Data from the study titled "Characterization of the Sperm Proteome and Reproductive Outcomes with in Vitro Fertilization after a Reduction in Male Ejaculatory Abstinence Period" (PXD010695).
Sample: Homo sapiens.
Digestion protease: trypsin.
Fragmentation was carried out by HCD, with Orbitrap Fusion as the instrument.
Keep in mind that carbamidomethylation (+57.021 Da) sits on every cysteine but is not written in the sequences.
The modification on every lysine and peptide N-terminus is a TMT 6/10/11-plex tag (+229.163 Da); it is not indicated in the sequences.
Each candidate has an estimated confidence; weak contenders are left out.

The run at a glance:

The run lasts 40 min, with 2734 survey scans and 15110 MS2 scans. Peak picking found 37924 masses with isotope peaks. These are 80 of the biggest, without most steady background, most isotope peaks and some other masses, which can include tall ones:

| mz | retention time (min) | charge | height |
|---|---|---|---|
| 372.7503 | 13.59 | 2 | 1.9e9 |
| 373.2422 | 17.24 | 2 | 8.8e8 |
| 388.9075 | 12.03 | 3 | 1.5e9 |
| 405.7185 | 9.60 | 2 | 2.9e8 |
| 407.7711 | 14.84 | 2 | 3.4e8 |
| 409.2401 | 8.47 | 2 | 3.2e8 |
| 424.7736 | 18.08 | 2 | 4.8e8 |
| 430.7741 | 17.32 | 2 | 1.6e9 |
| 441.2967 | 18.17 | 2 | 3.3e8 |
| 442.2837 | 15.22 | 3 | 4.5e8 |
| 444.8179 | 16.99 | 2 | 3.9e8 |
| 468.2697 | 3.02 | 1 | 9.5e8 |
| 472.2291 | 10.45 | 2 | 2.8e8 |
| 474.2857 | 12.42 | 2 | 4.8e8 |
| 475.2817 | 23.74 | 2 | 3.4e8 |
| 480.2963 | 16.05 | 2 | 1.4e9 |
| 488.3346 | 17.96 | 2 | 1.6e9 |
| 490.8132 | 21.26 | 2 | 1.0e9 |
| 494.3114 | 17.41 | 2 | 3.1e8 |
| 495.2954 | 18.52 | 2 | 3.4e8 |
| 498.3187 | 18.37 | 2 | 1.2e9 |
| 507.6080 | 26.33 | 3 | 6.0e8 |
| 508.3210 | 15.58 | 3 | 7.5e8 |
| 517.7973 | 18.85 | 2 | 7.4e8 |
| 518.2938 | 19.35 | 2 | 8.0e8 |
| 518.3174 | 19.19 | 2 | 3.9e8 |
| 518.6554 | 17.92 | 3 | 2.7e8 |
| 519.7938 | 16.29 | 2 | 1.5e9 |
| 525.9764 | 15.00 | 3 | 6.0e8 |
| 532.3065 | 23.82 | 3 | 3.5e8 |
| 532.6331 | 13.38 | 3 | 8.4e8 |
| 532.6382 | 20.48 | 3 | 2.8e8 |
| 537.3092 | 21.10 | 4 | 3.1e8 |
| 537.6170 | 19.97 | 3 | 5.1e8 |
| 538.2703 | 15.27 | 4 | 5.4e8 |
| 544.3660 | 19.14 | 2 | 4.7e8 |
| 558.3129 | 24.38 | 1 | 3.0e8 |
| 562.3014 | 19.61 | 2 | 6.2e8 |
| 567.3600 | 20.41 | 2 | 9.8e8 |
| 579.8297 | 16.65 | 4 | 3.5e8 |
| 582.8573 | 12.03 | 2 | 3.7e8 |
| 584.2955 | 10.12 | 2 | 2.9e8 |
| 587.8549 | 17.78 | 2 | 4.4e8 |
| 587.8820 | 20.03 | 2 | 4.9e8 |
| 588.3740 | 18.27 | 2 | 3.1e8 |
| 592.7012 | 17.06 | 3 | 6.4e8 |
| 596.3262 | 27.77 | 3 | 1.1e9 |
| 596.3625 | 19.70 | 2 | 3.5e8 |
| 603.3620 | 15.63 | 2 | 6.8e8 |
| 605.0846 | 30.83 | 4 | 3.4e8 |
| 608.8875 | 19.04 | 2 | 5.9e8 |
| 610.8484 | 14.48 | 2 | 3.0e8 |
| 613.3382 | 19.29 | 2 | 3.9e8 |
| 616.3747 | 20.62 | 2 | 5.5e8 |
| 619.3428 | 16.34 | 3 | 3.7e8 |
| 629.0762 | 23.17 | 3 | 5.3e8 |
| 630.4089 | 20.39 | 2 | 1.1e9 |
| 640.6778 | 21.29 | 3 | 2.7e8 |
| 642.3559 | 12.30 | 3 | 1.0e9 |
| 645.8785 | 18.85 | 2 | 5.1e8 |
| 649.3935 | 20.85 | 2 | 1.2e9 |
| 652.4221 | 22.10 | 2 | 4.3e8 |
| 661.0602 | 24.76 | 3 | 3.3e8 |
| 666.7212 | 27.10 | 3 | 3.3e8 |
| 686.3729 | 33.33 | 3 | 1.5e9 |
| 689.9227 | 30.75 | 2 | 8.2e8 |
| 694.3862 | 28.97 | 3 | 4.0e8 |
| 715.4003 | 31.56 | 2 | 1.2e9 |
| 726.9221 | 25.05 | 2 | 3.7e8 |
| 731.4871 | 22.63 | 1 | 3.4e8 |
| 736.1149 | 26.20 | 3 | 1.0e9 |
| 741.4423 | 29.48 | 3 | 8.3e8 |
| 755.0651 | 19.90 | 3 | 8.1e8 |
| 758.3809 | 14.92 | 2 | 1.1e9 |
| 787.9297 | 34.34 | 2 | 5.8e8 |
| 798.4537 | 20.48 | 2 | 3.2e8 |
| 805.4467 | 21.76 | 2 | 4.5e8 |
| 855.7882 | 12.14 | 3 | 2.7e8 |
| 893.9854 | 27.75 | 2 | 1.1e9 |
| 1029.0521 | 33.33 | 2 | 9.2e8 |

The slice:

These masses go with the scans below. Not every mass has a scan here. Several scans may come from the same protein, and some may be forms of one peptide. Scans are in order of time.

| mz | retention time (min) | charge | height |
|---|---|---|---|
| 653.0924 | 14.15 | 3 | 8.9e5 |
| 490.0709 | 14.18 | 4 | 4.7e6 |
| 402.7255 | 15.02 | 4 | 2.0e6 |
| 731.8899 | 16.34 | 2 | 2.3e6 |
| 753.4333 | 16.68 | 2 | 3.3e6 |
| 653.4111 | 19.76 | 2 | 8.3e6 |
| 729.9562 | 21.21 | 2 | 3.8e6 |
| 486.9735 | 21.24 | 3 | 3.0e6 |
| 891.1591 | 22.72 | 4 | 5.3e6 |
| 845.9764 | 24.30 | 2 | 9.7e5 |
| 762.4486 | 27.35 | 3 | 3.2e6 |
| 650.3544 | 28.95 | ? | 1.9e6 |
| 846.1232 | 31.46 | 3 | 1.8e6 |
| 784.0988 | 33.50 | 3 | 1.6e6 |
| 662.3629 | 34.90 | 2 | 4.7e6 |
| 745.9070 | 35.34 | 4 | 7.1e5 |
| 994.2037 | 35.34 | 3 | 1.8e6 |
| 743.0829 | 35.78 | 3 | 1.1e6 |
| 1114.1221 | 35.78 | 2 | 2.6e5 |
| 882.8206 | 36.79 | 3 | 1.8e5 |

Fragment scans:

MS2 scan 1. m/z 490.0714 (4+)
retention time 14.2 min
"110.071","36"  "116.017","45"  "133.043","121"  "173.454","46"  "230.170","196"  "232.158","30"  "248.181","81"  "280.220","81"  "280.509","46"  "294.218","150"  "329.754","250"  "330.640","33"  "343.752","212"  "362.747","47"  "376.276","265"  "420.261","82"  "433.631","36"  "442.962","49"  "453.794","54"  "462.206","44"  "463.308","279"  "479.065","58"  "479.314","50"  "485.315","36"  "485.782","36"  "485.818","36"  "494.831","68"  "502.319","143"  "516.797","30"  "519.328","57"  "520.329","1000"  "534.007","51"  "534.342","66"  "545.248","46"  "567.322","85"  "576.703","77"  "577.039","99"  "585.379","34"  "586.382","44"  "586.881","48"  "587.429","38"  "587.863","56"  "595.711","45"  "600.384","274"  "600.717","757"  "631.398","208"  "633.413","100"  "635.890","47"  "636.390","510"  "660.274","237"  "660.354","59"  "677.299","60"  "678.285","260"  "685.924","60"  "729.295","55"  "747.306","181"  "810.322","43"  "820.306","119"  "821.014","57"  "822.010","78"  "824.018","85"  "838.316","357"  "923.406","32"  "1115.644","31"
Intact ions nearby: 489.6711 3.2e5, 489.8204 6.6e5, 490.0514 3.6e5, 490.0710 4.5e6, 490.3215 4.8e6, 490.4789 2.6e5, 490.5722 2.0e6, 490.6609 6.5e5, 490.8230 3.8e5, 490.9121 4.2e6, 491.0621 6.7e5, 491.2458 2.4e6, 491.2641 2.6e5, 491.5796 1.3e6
ID: KVPGEKPGTK, 99%
Protein: Dynein axonemal heavy chain 1 (DNAH1, Q9P2D7)
Fragment annotation:
m/z 376.276: y1+
m/z 534.342: y3+
m/z 631.398: y4+
m/z 494.831: y5++
m/z 587.863: y7++
m/z 636.390: y8++
m/z 685.924: y9++
m/z 587.429: b1+
m/z 294.218: b1++
m/z 343.752: b2++
m/z 485.315: b5++
m/z 442.962: b6+++
m/z 485.818: parent-NH3++++
m/z 230.170: cleaved tag

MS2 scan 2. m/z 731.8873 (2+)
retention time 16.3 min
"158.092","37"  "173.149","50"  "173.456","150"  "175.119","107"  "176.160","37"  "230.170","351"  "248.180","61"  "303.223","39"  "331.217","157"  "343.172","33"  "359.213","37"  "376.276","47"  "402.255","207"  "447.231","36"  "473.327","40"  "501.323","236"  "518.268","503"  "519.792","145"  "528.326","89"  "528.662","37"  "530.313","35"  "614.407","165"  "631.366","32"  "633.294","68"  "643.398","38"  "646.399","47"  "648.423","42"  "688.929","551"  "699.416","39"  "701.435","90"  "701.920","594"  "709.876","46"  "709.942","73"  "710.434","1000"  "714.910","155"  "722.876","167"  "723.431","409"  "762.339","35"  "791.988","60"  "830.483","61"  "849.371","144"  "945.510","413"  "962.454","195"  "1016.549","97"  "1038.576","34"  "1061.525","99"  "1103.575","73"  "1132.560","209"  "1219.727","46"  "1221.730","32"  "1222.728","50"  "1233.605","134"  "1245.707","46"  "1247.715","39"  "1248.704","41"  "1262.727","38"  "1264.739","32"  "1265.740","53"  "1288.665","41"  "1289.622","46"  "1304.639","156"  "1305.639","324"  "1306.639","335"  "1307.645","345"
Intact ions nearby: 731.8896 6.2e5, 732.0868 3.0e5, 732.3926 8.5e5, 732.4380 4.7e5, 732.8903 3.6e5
ID: TAVLSEDASQGR, 99%
Protein: Coiled-coil domain-containing protein 38 (CCDC38, Q502W7)
Fragment annotation:
m/z 175.119: y1+
m/z 447.231: y4+
m/z 518.268: y5+
m/z 633.294: y6+
m/z 762.339: y7+
m/z 849.371: y8+
m/z 962.454: y9+
m/z 1061.525: y10+
m/z 1132.560: y11+
m/z 331.217: b1+
m/z 402.255: b2+
m/z 501.323: b3+
m/z 614.407: b4+
m/z 701.435: b5+
m/z 830.483: b6+
m/z 945.510: b7+
m/z 1016.549: b8+
m/z 1103.575: b9+
m/z 1288.665: b11+
m/z 158.092: y1-NH3+
m/z 343.172: y3-NH3+
m/z 303.223: a1+
m/z 473.327: a3+
m/z 230.170: cleaved tag

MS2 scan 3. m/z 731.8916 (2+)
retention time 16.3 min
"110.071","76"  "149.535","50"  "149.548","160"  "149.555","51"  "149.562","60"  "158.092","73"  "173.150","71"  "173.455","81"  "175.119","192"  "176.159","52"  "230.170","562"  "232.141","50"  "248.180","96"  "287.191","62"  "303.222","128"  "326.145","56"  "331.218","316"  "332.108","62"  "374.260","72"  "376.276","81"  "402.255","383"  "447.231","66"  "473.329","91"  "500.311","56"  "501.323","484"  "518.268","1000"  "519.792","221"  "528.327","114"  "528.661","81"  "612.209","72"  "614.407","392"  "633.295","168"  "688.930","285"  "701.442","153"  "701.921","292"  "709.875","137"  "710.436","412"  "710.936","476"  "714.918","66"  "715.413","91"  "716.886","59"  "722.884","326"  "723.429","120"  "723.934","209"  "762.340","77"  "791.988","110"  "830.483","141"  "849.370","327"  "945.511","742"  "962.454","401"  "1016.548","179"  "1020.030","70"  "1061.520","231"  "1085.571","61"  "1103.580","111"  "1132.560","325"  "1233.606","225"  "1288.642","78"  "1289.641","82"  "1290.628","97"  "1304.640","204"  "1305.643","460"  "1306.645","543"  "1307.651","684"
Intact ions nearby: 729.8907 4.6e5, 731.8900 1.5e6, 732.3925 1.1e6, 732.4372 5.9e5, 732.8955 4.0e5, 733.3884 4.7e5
Same precursor as scan 2 and at about the same time. Shared peaks include that scan's y4+, y5+, y6+, y7+, y8+, y9+, y10+ and y11+.
ID: TAVLSEDASQGR, 99%
Protein: Coiled-coil domain-containing protein 38 (CCDC38, Q502W7)
Fragment annotation:
m/z 175.119: y1+
m/z 232.141: y2+
m/z 447.231: y4+
m/z 518.268: y5+
m/z 633.295: y6+
m/z 762.340: y7+
m/z 849.370: y8+
m/z 962.454: y9+
m/z 1061.520: y10+
m/z 1132.560: y11+
m/z 331.218: b1+
m/z 402.255: b2+
m/z 501.323: b3+
m/z 614.407: b4+
m/z 701.442: b5+
m/z 830.483: b6+
m/z 945.511: b7+
m/z 1016.548: b8+
m/z 1103.580: b9+
m/z 158.092: y1-NH3+
m/z 1085.571: b9-H2O+
m/z 303.222: a1+
m/z 374.260: a2+
m/z 473.329: a3+
m/z 722.884: parent-H2O++
m/z 332.108: internal SED
m/z 230.170: cleaved tag

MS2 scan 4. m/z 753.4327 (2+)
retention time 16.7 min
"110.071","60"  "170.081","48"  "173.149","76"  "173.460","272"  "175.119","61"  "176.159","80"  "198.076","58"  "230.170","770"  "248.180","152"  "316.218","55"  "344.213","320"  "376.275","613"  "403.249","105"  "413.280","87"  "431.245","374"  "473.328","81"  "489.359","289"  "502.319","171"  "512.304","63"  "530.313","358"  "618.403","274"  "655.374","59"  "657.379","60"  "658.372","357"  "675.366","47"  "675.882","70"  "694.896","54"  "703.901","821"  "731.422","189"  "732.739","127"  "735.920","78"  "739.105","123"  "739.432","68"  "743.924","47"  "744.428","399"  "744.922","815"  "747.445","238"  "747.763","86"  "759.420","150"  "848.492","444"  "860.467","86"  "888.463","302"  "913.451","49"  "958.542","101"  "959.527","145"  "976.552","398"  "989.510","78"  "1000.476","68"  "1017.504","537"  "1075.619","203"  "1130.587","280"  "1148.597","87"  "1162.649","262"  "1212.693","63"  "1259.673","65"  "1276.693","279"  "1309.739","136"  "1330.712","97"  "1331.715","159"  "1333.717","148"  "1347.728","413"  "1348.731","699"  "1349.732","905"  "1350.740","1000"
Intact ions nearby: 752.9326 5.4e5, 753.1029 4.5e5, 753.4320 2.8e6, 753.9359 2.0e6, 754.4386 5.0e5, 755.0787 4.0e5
ID: NSVQTEEIK, 99%
Protein: Dynein axonemal heavy chain 1 (DNAH1, Q9P2D7)
Fragment annotation:
m/z 376.275: y1+
m/z 489.359: y2+
m/z 618.403: y3+
m/z 747.445: y4+
m/z 848.492: y5+
m/z 976.552: y6+
m/z 1075.619: y7+
m/z 1162.649: y8+
m/z 344.213: b1+
m/z 431.245: b2+
m/z 530.313: b3+
m/z 658.372: b4+
m/z 759.420: b5+
m/z 888.463: b6+
m/z 1017.504: b7+
m/z 1130.587: b8+
m/z 958.542: y6-H2O+
m/z 959.527: y6-NH3+
m/z 512.304: b3-H2O+
m/z 1000.476: b7-NH3+
m/z 316.218: a1+
m/z 403.249: a2+
m/z 502.319: a3+
m/z 731.422: a5+
m/z 860.467: a6+
m/z 989.510: a7+
m/z 744.428: parent-H2O++
m/z 744.922: parent-NH3++
m/z 230.170: cleaved tag

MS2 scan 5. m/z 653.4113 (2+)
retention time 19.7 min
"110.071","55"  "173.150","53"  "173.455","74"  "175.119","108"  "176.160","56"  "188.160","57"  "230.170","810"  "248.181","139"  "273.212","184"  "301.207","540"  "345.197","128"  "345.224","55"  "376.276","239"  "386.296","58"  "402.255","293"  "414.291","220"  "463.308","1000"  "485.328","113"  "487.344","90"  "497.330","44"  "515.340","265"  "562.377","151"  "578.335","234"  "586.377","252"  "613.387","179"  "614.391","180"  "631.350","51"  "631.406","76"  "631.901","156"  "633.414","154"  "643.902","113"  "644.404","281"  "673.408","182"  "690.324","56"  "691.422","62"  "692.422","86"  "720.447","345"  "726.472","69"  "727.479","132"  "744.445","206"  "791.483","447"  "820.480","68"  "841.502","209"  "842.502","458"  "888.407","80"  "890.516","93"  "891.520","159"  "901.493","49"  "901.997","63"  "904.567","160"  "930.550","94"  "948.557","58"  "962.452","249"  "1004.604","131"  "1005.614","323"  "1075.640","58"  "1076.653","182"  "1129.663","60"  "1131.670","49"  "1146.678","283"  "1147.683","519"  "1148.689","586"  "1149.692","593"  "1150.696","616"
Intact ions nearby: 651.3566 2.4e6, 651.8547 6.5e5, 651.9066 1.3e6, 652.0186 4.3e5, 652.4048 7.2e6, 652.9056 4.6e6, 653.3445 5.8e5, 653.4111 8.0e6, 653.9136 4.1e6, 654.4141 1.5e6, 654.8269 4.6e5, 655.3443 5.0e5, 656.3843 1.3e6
ID: ATIASAVSK, 99%
Protein: Dynein axonemal heavy chain 1 (DNAH1, Q9P2D7)
Fragment annotation:
m/z 376.276: y1+
m/z 463.308: y2+
m/z 562.377: y3+
m/z 633.414: y4+
m/z 720.447: y5+
m/z 791.483: y6+
m/z 904.567: y7+
m/z 1005.614: y8+
m/z 301.207: b1+
m/z 402.255: b2+
m/z 515.340: b3+
m/z 586.377: b4+
m/z 673.408: b5+
m/z 744.445: b6+
m/z 930.550: b8+
m/z 497.330: b3-H2O+
m/z 273.212: a1+
m/z 487.344: a3+
m/z 644.404: parent-H2O++
m/z 230.170: cleaved tag

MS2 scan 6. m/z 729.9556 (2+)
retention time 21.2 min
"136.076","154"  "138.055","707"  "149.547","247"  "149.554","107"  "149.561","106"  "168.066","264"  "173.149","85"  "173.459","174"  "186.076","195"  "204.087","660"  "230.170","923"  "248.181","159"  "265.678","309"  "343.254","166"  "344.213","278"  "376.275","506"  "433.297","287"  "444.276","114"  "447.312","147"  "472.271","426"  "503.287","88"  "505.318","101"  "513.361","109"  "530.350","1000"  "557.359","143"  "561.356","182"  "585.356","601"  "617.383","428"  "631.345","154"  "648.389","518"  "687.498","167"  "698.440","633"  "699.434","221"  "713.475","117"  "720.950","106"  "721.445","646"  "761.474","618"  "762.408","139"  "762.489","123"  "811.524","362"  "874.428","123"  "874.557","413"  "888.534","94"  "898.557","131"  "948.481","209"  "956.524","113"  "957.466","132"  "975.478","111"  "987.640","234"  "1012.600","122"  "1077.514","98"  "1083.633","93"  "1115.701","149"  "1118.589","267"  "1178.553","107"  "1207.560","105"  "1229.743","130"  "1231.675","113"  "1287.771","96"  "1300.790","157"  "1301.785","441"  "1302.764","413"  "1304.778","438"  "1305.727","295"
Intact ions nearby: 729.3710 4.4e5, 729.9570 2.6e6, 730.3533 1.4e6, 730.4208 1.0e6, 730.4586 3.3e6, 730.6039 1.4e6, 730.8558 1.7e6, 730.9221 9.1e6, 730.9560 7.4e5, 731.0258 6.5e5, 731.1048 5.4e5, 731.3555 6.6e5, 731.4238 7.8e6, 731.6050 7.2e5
ID: NQLIISNAK, 99%
Protein: Dynein axonemal heavy chain 1 (DNAH1, Q9P2D7)
Fragment annotation:
m/z 376.275: y1+
m/z 447.312: y2+
m/z 561.356: y3+
m/z 648.389: y4+
m/z 761.474: y5+
m/z 874.557: y6+
m/z 987.640: y7+
m/z 1115.701: y8+
m/z 344.213: b1+
m/z 472.271: b2+
m/z 585.356: b3+
m/z 698.440: b4+
m/z 811.524: b5+
m/z 898.557: b6+
m/z 1012.600: b7+
m/z 1083.633: b8+
m/z 444.276: a2+
m/z 557.359: a3+
m/z 720.950: parent-H2O++
m/z 721.445: parent-NH3++
m/z 230.170: cleaved tag
Probably co-isolated: LGLGEGAEEK/2 at m/z 730.92, with y2+ 505.318, b3+ 513.361, y7+ 948.481, b8+ 956.524, y9+ 1118.589

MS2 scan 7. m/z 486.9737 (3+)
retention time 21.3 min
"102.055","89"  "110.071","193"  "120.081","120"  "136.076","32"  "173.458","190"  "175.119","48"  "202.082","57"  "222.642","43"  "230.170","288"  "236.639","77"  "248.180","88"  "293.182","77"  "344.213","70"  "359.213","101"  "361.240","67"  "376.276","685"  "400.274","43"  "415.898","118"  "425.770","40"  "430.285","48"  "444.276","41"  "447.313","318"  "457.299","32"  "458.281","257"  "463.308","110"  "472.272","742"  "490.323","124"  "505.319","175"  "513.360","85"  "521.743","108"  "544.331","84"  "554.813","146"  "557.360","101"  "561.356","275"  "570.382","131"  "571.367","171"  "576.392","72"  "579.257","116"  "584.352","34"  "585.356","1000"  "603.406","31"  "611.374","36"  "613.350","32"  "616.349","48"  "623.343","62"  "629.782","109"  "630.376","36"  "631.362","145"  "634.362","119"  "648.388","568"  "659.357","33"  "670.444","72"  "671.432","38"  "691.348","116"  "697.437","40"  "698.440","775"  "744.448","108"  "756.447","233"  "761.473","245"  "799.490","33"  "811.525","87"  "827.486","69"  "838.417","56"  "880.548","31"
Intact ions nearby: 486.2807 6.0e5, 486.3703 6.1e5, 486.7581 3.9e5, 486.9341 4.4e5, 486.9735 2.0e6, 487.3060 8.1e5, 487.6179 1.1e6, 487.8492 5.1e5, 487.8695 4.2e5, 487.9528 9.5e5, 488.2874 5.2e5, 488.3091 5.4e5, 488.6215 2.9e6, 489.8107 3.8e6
Same neutral mass as scan 6, at another charge and at about the same time. Recurring here: scan 6's b3+, b4+, b5+, y1+, y2+, y3+, y4+ and y5+.
ID: NQLIISNAK, 99%
Protein: Dynein axonemal heavy chain 1 (DNAH1, Q9P2D7)
Fragment annotation:
m/z 376.276: y1+
m/z 447.313: y2+
m/z 561.356: y3+
m/z 648.388: y4+
m/z 761.473: y5+
m/z 344.213: b1+
m/z 472.272: b2+
m/z 585.356: b3+
m/z 698.440: b4+
m/z 811.525: b5+
m/z 430.285: y2-NH3+
m/z 544.331: y3-NH3+
m/z 630.376: y4-H2O+
m/z 631.362: y4-NH3+
m/z 744.448: y5-NH3+
m/z 880.548: b6-H2O+
m/z 444.276: a2+
m/z 557.360: a3+
m/z 670.444: a4+
m/z 202.082: internal SN
m/z 230.170: cleaved tag
Probably co-isolated: LGLGEGAEEK/3 at m/z 487.62, with b2+ 400.274, y2+ 505.319, b3+ 513.360, b4+ 570.382, y3+ 634.362, b6+ 756.447, b7+ 827.486

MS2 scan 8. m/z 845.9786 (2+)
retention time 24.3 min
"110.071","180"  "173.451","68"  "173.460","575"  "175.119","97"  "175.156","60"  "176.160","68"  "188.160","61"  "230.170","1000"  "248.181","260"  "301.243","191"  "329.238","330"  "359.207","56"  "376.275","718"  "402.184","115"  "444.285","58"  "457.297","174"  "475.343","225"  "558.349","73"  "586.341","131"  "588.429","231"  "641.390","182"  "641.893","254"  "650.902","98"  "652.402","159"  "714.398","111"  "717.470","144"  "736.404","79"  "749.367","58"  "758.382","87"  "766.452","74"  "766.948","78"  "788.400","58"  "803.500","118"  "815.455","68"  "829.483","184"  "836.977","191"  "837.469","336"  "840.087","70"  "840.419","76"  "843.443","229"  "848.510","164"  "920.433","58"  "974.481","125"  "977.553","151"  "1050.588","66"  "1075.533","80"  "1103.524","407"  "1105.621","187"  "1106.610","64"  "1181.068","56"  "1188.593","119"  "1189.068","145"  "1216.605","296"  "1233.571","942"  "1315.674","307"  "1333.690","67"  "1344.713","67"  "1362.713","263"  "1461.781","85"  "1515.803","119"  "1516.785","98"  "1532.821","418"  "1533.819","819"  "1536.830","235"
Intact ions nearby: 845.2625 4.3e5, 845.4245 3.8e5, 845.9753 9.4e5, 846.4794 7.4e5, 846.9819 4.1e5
ID: VQEQEMELVK, 99%
Protein: Echinoderm microtubule-associated protein-like 3 (EML3, Q32P44)
Fragment annotation:
m/z 376.275: y1+
m/z 475.343: y2+
m/z 588.429: y3+
m/z 717.470: y4+
m/z 848.510: y5+
m/z 977.553: y6+
m/z 1105.621: y7+
m/z 1362.713: y9+
m/z 329.238: b1+
m/z 457.297: b2+
m/z 586.341: b3+
m/z 714.398: b4+
m/z 843.443: b5+
m/z 974.481: b6+
m/z 1103.524: b7+
m/z 1216.605: b8+
m/z 1315.674: b9+
m/z 1344.713: y9-H2O+
m/z 301.243: a1+
m/z 558.349: a3+
m/z 1075.533: a7+
m/z 836.977: parent-H2O++
m/z 837.469: parent-NH3++
m/z 230.170: cleaved tag

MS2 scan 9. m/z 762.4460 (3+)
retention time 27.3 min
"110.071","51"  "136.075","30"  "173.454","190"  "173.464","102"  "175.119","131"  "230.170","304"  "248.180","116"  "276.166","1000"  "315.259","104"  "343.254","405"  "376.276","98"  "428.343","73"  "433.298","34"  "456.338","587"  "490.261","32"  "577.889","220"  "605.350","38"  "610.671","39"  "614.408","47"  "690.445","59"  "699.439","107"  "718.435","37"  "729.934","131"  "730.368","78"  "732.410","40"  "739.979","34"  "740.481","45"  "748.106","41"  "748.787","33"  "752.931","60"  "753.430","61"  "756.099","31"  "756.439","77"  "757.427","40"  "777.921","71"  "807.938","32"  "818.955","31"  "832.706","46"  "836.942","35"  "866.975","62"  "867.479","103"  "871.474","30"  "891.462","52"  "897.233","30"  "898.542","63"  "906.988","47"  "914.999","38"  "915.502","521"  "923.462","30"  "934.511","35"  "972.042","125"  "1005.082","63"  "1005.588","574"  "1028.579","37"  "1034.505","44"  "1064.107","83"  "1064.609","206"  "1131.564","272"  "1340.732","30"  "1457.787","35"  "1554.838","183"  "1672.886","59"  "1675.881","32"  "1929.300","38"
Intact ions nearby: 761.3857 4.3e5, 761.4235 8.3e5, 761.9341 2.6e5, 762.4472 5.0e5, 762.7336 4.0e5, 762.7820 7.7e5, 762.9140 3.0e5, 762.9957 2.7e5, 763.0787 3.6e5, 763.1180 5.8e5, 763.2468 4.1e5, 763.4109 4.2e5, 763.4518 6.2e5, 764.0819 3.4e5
ID: LLPPFKPQVTSEVDTR, 99%
Protein: RAC-beta serine/threonine-protein kinase (AKT2, P31751)
Fragment annotation:
m/z 175.119: y1+
m/z 276.166: y2+
m/z 490.261: y4+
m/z 1034.505: y9+
m/z 1131.564: y10+
m/z 866.975: y13++
m/z 915.502: y14++
m/z 610.671: y14+++
m/z 972.042: y15++
m/z 343.254: b1+
m/z 456.338: b2+
m/z 577.889: b6++
m/z 690.445: b8++
m/z 739.979: b9++
m/z 898.542: b12++
m/z 1005.588: b14++
m/z 906.988: y14-NH3++
m/z 315.259: a1+
m/z 428.343: a2+
m/z 756.439: parent-H2O+++
m/z 699.439: internal PPFK
m/z 230.170: cleaved tag
m/z 740.481: b9++ isotope
m/z 867.479: y13++ isotope

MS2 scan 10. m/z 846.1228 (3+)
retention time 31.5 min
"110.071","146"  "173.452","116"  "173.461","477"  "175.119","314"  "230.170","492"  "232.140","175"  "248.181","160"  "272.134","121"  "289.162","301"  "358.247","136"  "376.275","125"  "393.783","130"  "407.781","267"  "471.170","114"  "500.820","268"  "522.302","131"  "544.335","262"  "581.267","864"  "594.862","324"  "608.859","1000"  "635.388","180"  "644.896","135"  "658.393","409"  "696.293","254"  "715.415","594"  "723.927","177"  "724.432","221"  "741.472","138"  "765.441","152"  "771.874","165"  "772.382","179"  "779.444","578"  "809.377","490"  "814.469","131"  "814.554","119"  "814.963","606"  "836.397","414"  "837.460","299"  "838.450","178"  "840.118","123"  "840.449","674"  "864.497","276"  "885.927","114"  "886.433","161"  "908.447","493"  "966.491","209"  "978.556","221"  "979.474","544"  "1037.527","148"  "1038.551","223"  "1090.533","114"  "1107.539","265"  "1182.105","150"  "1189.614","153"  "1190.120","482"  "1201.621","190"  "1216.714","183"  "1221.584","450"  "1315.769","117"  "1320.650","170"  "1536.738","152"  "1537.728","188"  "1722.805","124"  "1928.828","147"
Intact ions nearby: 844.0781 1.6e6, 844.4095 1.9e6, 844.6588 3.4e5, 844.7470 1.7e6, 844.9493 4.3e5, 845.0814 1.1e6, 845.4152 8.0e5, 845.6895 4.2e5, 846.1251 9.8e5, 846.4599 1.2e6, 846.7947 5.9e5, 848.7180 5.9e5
ID: QKVWSEVNQAVLDYENR, 99%
Protein: Glucose-induced degradation protein 8 homolog (GID8, Q9NWU2)
Fragment annotation:
m/z 175.119: y1+
m/z 289.162: y2+
m/z 581.267: y4+
m/z 696.293: y5+
m/z 809.377: y6+
m/z 908.447: y7+
m/z 979.474: y8+
m/z 1107.539: y9+
m/z 1221.584: y10+
m/z 1320.650: y11+
m/z 1536.738: y13+
m/z 1722.805: y14+
m/z 358.247: b2++
m/z 814.554: b3+
m/z 407.781: b3++
m/z 500.820: b4++
m/z 544.335: b5++
m/z 1216.714: b6+
m/z 608.859: b6++
m/z 1315.769: b7+
m/z 658.393: b7++
m/z 715.415: b8++
m/z 779.444: b9++
m/z 814.963: b10++
m/z 864.497: b11++
m/z 978.556: b13++
m/z 272.134: y2-NH3+
m/z 840.118: parent-H2O+++
m/z 840.449: parent-NH3+++
m/z 230.170: cleaved tag
m/z 1537.728: y13+ isotope

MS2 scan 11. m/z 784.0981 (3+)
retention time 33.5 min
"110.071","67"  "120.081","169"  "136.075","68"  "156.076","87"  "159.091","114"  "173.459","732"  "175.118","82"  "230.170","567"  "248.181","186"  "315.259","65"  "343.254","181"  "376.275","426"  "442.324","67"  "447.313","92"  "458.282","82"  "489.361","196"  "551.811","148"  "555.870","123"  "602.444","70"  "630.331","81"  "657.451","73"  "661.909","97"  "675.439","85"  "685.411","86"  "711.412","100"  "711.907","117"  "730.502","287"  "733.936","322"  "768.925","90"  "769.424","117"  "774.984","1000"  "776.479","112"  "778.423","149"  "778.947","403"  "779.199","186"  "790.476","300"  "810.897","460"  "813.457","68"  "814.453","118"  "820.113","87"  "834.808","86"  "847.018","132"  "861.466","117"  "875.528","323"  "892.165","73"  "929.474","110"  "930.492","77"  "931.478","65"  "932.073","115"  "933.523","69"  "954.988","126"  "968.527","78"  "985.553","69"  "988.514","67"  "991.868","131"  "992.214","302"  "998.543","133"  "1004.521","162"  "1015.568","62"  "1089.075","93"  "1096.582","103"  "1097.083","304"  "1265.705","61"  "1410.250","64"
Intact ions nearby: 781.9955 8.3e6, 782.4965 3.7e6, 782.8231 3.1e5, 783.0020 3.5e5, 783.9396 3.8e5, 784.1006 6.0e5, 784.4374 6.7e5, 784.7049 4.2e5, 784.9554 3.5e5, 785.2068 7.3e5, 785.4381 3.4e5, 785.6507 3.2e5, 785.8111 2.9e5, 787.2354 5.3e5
ID: LVNEEDRSWFDQLLK, 99%
Protein: Dynein axonemal heavy chain 1 (DNAH1, Q9P2D7)
Fragment annotation:
m/z 376.275: y1+
m/z 489.361: y2+
m/z 602.444: y3+
m/z 730.502: y4+
m/z 1265.705: y8+
m/z 711.412: y9++
m/z 768.925: y10++
m/z 954.988: y13++
m/z 1004.521: y14++
m/z 343.254: b1+
m/z 442.324: b2+
m/z 685.411: b4+
m/z 814.453: b5+
m/z 929.474: b6+
m/z 810.897: b11++
m/z 931.478: b13++
m/z 315.259: a1+
m/z 778.423: parent-NH3+++
m/z 120.081: immonium F
m/z 159.091: immonium W
m/z 230.170: cleaved tag
m/z 769.424: y10++ isotope

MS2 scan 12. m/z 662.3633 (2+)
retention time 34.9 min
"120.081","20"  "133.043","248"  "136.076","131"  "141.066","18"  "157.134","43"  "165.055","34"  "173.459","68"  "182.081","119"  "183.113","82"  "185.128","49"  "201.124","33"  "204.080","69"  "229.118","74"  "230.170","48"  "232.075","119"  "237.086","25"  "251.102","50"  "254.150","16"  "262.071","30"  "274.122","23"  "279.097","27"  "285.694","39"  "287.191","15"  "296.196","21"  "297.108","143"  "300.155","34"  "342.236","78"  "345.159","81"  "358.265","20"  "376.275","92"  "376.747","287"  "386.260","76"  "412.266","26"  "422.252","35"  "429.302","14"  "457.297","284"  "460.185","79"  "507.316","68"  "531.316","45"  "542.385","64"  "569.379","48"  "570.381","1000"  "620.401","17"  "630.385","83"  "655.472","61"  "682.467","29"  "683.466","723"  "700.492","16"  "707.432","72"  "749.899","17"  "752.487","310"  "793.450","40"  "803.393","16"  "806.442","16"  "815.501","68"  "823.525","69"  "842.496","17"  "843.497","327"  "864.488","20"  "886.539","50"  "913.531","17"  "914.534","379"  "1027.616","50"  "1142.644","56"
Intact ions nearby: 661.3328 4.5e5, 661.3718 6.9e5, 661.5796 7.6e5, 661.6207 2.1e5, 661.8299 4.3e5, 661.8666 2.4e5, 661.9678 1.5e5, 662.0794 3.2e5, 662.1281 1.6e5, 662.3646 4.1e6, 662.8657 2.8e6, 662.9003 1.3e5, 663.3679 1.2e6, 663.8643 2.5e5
ID: GVALICALDY, 99%
Protein: Dynein axonemal heavy chain 1 (DNAH1, Q9P2D7)
Fragment annotation:
m/z 182.081: y1+
m/z 297.108: y2+
m/z 287.191: b1+
m/z 386.260: b2+
m/z 457.297: b3+
m/z 570.381: b4+
m/z 683.466: b5+
m/z 843.497: b6+
m/z 914.534: b7+
m/z 1027.616: b8+
m/z 1142.644: b9+
m/z 279.097: y2-H2O+
m/z 358.265: a2+
m/z 429.302: a3+
m/z 542.385: a4+
m/z 655.472: a5+
m/z 815.501: a6+
m/z 886.539: a7+
m/z 157.134: internal AL-CO
m/z 185.128: internal AL
m/z 201.124: internal LD-CO
m/z 204.080: internal CA-CO
m/z 229.118: internal LD
m/z 232.075: internal CA
m/z 274.122: internal IC
m/z 300.155: internal ALD
m/z 345.159: internal ICA
m/z 460.185: internal CALD
m/z 133.043: immonium C(cam)
m/z 136.076: immonium Y
m/z 230.170: cleaved tag

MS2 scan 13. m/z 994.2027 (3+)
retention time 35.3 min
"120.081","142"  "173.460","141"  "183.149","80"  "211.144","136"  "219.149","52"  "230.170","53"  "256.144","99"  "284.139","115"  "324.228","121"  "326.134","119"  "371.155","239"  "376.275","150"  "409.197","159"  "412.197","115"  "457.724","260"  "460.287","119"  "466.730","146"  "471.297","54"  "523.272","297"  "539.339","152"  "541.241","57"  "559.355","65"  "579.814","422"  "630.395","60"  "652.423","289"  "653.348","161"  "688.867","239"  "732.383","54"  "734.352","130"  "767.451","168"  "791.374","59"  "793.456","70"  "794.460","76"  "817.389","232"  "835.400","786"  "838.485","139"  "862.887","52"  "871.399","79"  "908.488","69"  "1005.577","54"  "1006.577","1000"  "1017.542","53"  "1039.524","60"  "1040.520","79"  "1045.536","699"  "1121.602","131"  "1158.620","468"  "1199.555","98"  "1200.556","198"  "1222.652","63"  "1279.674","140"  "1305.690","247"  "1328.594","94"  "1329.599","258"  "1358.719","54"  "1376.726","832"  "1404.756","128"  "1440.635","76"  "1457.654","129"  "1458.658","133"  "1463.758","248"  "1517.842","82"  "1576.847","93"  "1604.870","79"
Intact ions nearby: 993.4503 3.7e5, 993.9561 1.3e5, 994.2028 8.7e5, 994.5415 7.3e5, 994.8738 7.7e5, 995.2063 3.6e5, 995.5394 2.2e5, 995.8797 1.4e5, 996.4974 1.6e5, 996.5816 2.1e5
ID: DSNSTTPLIFVLSPGTDPAADLYK, 99%
Protein: Dynein axonemal heavy chain 1 (DNAH1, Q9P2D7)
Fragment annotation:
m/z 376.275: y1+
m/z 539.339: y2+
m/z 652.423: y3+
m/z 767.451: y4+
m/z 838.485: y5+
m/z 1006.577: y7+
m/z 1121.602: y8+
m/z 1222.652: y9+
m/z 1279.674: y10+
m/z 1376.726: y11+
m/z 688.867: y11++
m/z 1463.758: y12+
m/z 732.383: y12++
m/z 1576.847: y13+
m/z 734.352: b5+
m/z 835.400: b6+
m/z 1045.536: b8+
m/z 1158.620: b9+
m/z 1305.690: b10+
m/z 1404.756: b11+
m/z 1517.842: b12+
m/z 1604.870: b13+
m/z 1358.719: y11-H2O+
m/z 817.389: b6-H2O+
m/z 1017.542: a8+
m/z 183.149: internal PL-CO
m/z 211.144: internal PL
m/z 324.228: internal PLI
m/z 371.155: internal PGTD
m/z 471.297: internal PLIF
m/z 120.081: immonium F
m/z 230.170: cleaved tag

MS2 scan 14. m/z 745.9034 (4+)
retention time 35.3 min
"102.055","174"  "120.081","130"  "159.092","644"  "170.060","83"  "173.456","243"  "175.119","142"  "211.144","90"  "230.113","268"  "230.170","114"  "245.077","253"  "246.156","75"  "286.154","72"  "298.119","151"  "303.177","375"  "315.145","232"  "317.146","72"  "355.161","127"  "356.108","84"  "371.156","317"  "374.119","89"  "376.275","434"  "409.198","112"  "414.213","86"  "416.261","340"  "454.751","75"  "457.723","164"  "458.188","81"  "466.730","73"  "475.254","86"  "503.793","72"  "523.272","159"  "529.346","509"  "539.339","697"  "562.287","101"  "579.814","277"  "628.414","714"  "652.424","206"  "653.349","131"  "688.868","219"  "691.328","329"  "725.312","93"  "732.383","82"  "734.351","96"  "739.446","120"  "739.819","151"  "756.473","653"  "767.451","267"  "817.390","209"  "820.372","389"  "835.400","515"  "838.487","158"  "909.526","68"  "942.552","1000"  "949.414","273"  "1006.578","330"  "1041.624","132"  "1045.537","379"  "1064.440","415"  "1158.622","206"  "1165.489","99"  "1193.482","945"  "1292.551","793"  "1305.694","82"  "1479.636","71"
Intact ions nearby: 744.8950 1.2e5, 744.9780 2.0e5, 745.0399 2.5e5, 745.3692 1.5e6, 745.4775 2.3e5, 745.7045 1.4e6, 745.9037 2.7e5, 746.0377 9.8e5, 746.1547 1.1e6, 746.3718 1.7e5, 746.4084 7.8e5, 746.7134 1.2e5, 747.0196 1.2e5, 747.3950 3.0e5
Same neutral mass as scan 13, in a different charge state and at about the same time. Recurring here: that scan's y1+, y2+, y3+, y4+, y5+, y7+, y11++ and y12++.
ID: DSNSTTPLIFVLSPGTDPAADLYK, 99%
Protein: Dynein axonemal heavy chain 1 (DNAH1, Q9P2D7)
Fragment annotation:
m/z 376.275: y1+
m/z 539.339: y2+
m/z 652.424: y3+
m/z 767.451: y4+
m/z 838.487: y5+
m/z 909.526: y6+
m/z 1006.578: y7+
m/z 503.793: y7++
m/z 688.868: y11++
m/z 732.383: y12++
m/z 734.351: b5+
m/z 835.400: b6+
m/z 1045.537: b8+
m/z 1158.622: b9+
m/z 1305.694: b10+
m/z 817.390: b6-H2O+
m/z 355.161: internal DPAA
m/z 371.156: internal PGTD
m/z 120.081: immonium F
m/z 230.170: cleaved tag
Probably co-isolated: MNSEEEDEVWQVIIGAR/3 at m/z 745.37, with y1+ 175.119, y2+ 246.156, y3+ 303.177, y4+ 416.261, b2+ 475.254, y5+ 529.346, b3+ 562.287, y6+ 628.414, b4+ 691.328, y7+ 756.473, b5+ 820.372, y8+ 942.552, b6+ 949.414, y9+ 1041.624, b7+ 1064.440, b8+ 1193.482, b9+ 1292.551

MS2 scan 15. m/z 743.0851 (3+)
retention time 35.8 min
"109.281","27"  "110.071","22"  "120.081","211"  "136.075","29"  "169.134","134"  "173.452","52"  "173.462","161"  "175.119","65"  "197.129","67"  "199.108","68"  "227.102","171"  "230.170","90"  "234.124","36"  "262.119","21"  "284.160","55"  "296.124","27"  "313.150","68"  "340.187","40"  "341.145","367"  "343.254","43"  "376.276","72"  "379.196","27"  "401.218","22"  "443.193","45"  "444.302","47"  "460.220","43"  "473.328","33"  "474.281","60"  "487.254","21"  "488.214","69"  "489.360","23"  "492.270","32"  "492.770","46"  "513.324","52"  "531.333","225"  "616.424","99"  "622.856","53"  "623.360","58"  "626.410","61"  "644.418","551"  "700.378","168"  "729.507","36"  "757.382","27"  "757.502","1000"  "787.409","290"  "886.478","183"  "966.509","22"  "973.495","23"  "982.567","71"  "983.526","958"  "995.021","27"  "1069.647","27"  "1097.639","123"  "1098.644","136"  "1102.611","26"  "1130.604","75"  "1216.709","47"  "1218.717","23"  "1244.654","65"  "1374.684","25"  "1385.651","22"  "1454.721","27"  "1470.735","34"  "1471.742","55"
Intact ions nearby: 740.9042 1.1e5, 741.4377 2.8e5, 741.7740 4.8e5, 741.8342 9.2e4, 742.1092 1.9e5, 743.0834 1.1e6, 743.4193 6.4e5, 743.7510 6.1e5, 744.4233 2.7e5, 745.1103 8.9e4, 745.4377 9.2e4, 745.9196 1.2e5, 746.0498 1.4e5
ID: LTSILPENFPVSPELWR, 99%
Protein: Spermatogenesis-associated protein 31C1 (SPATA31C1, P0DKV0) (or a close relative)
Fragment annotation:
m/z 175.119: y1+
m/z 474.281: y3+
m/z 700.378: y5+
m/z 787.409: y6+
m/z 886.478: y7+
m/z 983.526: y8+
m/z 492.270: y8++
m/z 1130.604: y9+
m/z 1470.735: y12+
m/z 343.254: b1+
m/z 444.302: b2+
m/z 531.333: b3+
m/z 644.418: b4+
m/z 757.502: b5+
m/z 1097.639: b8+
m/z 966.509: y8-NH3+
m/z 513.324: b3-H2O+
m/z 626.410: b4-H2O+
m/z 616.424: a4+
m/z 729.507: a5+
m/z 1069.647: a8+
m/z 169.134: internal PV-CO
m/z 197.129: internal PV
m/z 199.108: internal PE-CO
m/z 227.102: internal PE
m/z 234.124: internal NF-CO
m/z 262.119: internal NF
m/z 284.160: internal PVS
m/z 340.187: internal LPE
m/z 341.145: internal PEN
m/z 488.214: internal PENF
m/z 120.081: immonium F
m/z 230.170: cleaved tag
m/z 1098.644: b8+ isotope
m/z 1471.742: y12+ isotope

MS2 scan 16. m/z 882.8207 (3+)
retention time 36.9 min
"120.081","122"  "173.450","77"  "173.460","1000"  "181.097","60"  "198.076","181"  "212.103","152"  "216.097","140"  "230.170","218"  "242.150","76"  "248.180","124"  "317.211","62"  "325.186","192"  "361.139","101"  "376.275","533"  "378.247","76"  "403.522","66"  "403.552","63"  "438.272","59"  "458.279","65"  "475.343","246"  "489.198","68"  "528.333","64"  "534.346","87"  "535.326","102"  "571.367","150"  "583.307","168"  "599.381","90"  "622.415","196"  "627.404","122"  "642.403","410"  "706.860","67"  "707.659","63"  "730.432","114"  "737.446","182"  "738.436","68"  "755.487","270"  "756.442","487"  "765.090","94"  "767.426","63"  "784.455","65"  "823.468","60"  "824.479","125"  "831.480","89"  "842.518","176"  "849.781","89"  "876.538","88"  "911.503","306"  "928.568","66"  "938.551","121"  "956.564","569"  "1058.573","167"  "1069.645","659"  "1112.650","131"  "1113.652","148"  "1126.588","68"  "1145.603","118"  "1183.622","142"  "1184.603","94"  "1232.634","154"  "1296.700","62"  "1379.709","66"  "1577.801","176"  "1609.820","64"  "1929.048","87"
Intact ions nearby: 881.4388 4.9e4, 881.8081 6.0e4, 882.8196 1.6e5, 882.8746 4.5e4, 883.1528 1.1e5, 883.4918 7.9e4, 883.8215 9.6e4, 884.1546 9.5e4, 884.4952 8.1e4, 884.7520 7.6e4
ID: DILALSNLPTFSSFSSDFVK, 99%
Protein: Dynein axonemal heavy chain 1 (DNAH1, Q9P2D7)
Fragment annotation:
m/z 376.275: y1+
m/z 475.343: y2+
m/z 622.415: y3+
m/z 737.446: y4+
m/z 824.479: y5+
m/z 911.503: y6+
m/z 1058.573: y7+
m/z 1145.603: y8+
m/z 1232.634: y9+
m/z 1379.709: y10+
m/z 1577.801: y12+
m/z 458.279: b2+
m/z 571.367: b3+
m/z 642.403: b4+
m/z 755.487: b5+
m/z 842.518: b6+
m/z 956.564: b7+
m/z 1069.645: b8+
m/z 938.551: b7-H2O+
m/z 928.568: a7+
m/z 325.186: internal NLP
m/z 120.081: immonium F
m/z 230.170: cleaved tag

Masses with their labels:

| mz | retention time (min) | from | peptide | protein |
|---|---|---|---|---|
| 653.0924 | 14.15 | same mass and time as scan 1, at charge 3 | KVPGEKPGTK | DNAH1 |
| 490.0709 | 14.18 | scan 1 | KVPGEKPGTK | DNAH1 |
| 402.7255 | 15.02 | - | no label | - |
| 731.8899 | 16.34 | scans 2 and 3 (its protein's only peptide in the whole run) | TAVLSEDASQGR | CCDC38 (rests on one peptide) |
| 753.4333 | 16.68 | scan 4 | NSVQTEEIK | DNAH1 |
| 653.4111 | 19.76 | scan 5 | ATIASAVSK | DNAH1 |
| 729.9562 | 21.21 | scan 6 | NQLIISNAK | DNAH1 |
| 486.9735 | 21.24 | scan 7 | NQLIISNAK | DNAH1 |
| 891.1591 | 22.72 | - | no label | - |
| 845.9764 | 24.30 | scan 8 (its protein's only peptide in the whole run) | VQEQEMELVK | EML3 (rests on one peptide) |
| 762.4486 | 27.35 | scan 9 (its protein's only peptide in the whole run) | LLPPFKPQVTSEVDTR | AKT2 (rests on one peptide) |
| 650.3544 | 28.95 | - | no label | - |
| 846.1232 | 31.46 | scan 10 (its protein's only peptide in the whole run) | QKVWSEVNQAVLDYENR | GID8 (rests on one peptide) |
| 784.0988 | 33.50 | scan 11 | LVNEEDRSWFDQLLK | DNAH1 |
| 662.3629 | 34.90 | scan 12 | GVALICALDY | DNAH1 |
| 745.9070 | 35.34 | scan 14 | DSNSTTPLIFVLSPGTDPAADLYK | DNAH1 |
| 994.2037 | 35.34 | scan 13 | DSNSTTPLIFVLSPGTDPAADLYK | DNAH1 |
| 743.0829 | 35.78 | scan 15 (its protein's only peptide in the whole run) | LTSILPENFPVSPELWR | SPATA31C1 (or a close relative) (rests on one peptide) |
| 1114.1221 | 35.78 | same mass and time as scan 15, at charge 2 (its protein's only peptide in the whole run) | LTSILPENFPVSPELWR | SPATA31C1 (or a close relative) (rests on one peptide) |
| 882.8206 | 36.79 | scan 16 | DILALSNLPTFSSFSSDFVK | DNAH1 |

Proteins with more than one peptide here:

- Scans 1, 4, 5, 6, 7, 11, 12, 13, 14 and 16: 8 peptides of Dynein axonemal heavy chain 1 (DNAH1, Q9P2D7). These scans cover residues 731-739, 2480-2494, 2886-2894, 2965-2974, 3374-3382, 3573-3592, 3666-3689 and 4256-4265 of its 4265 residues.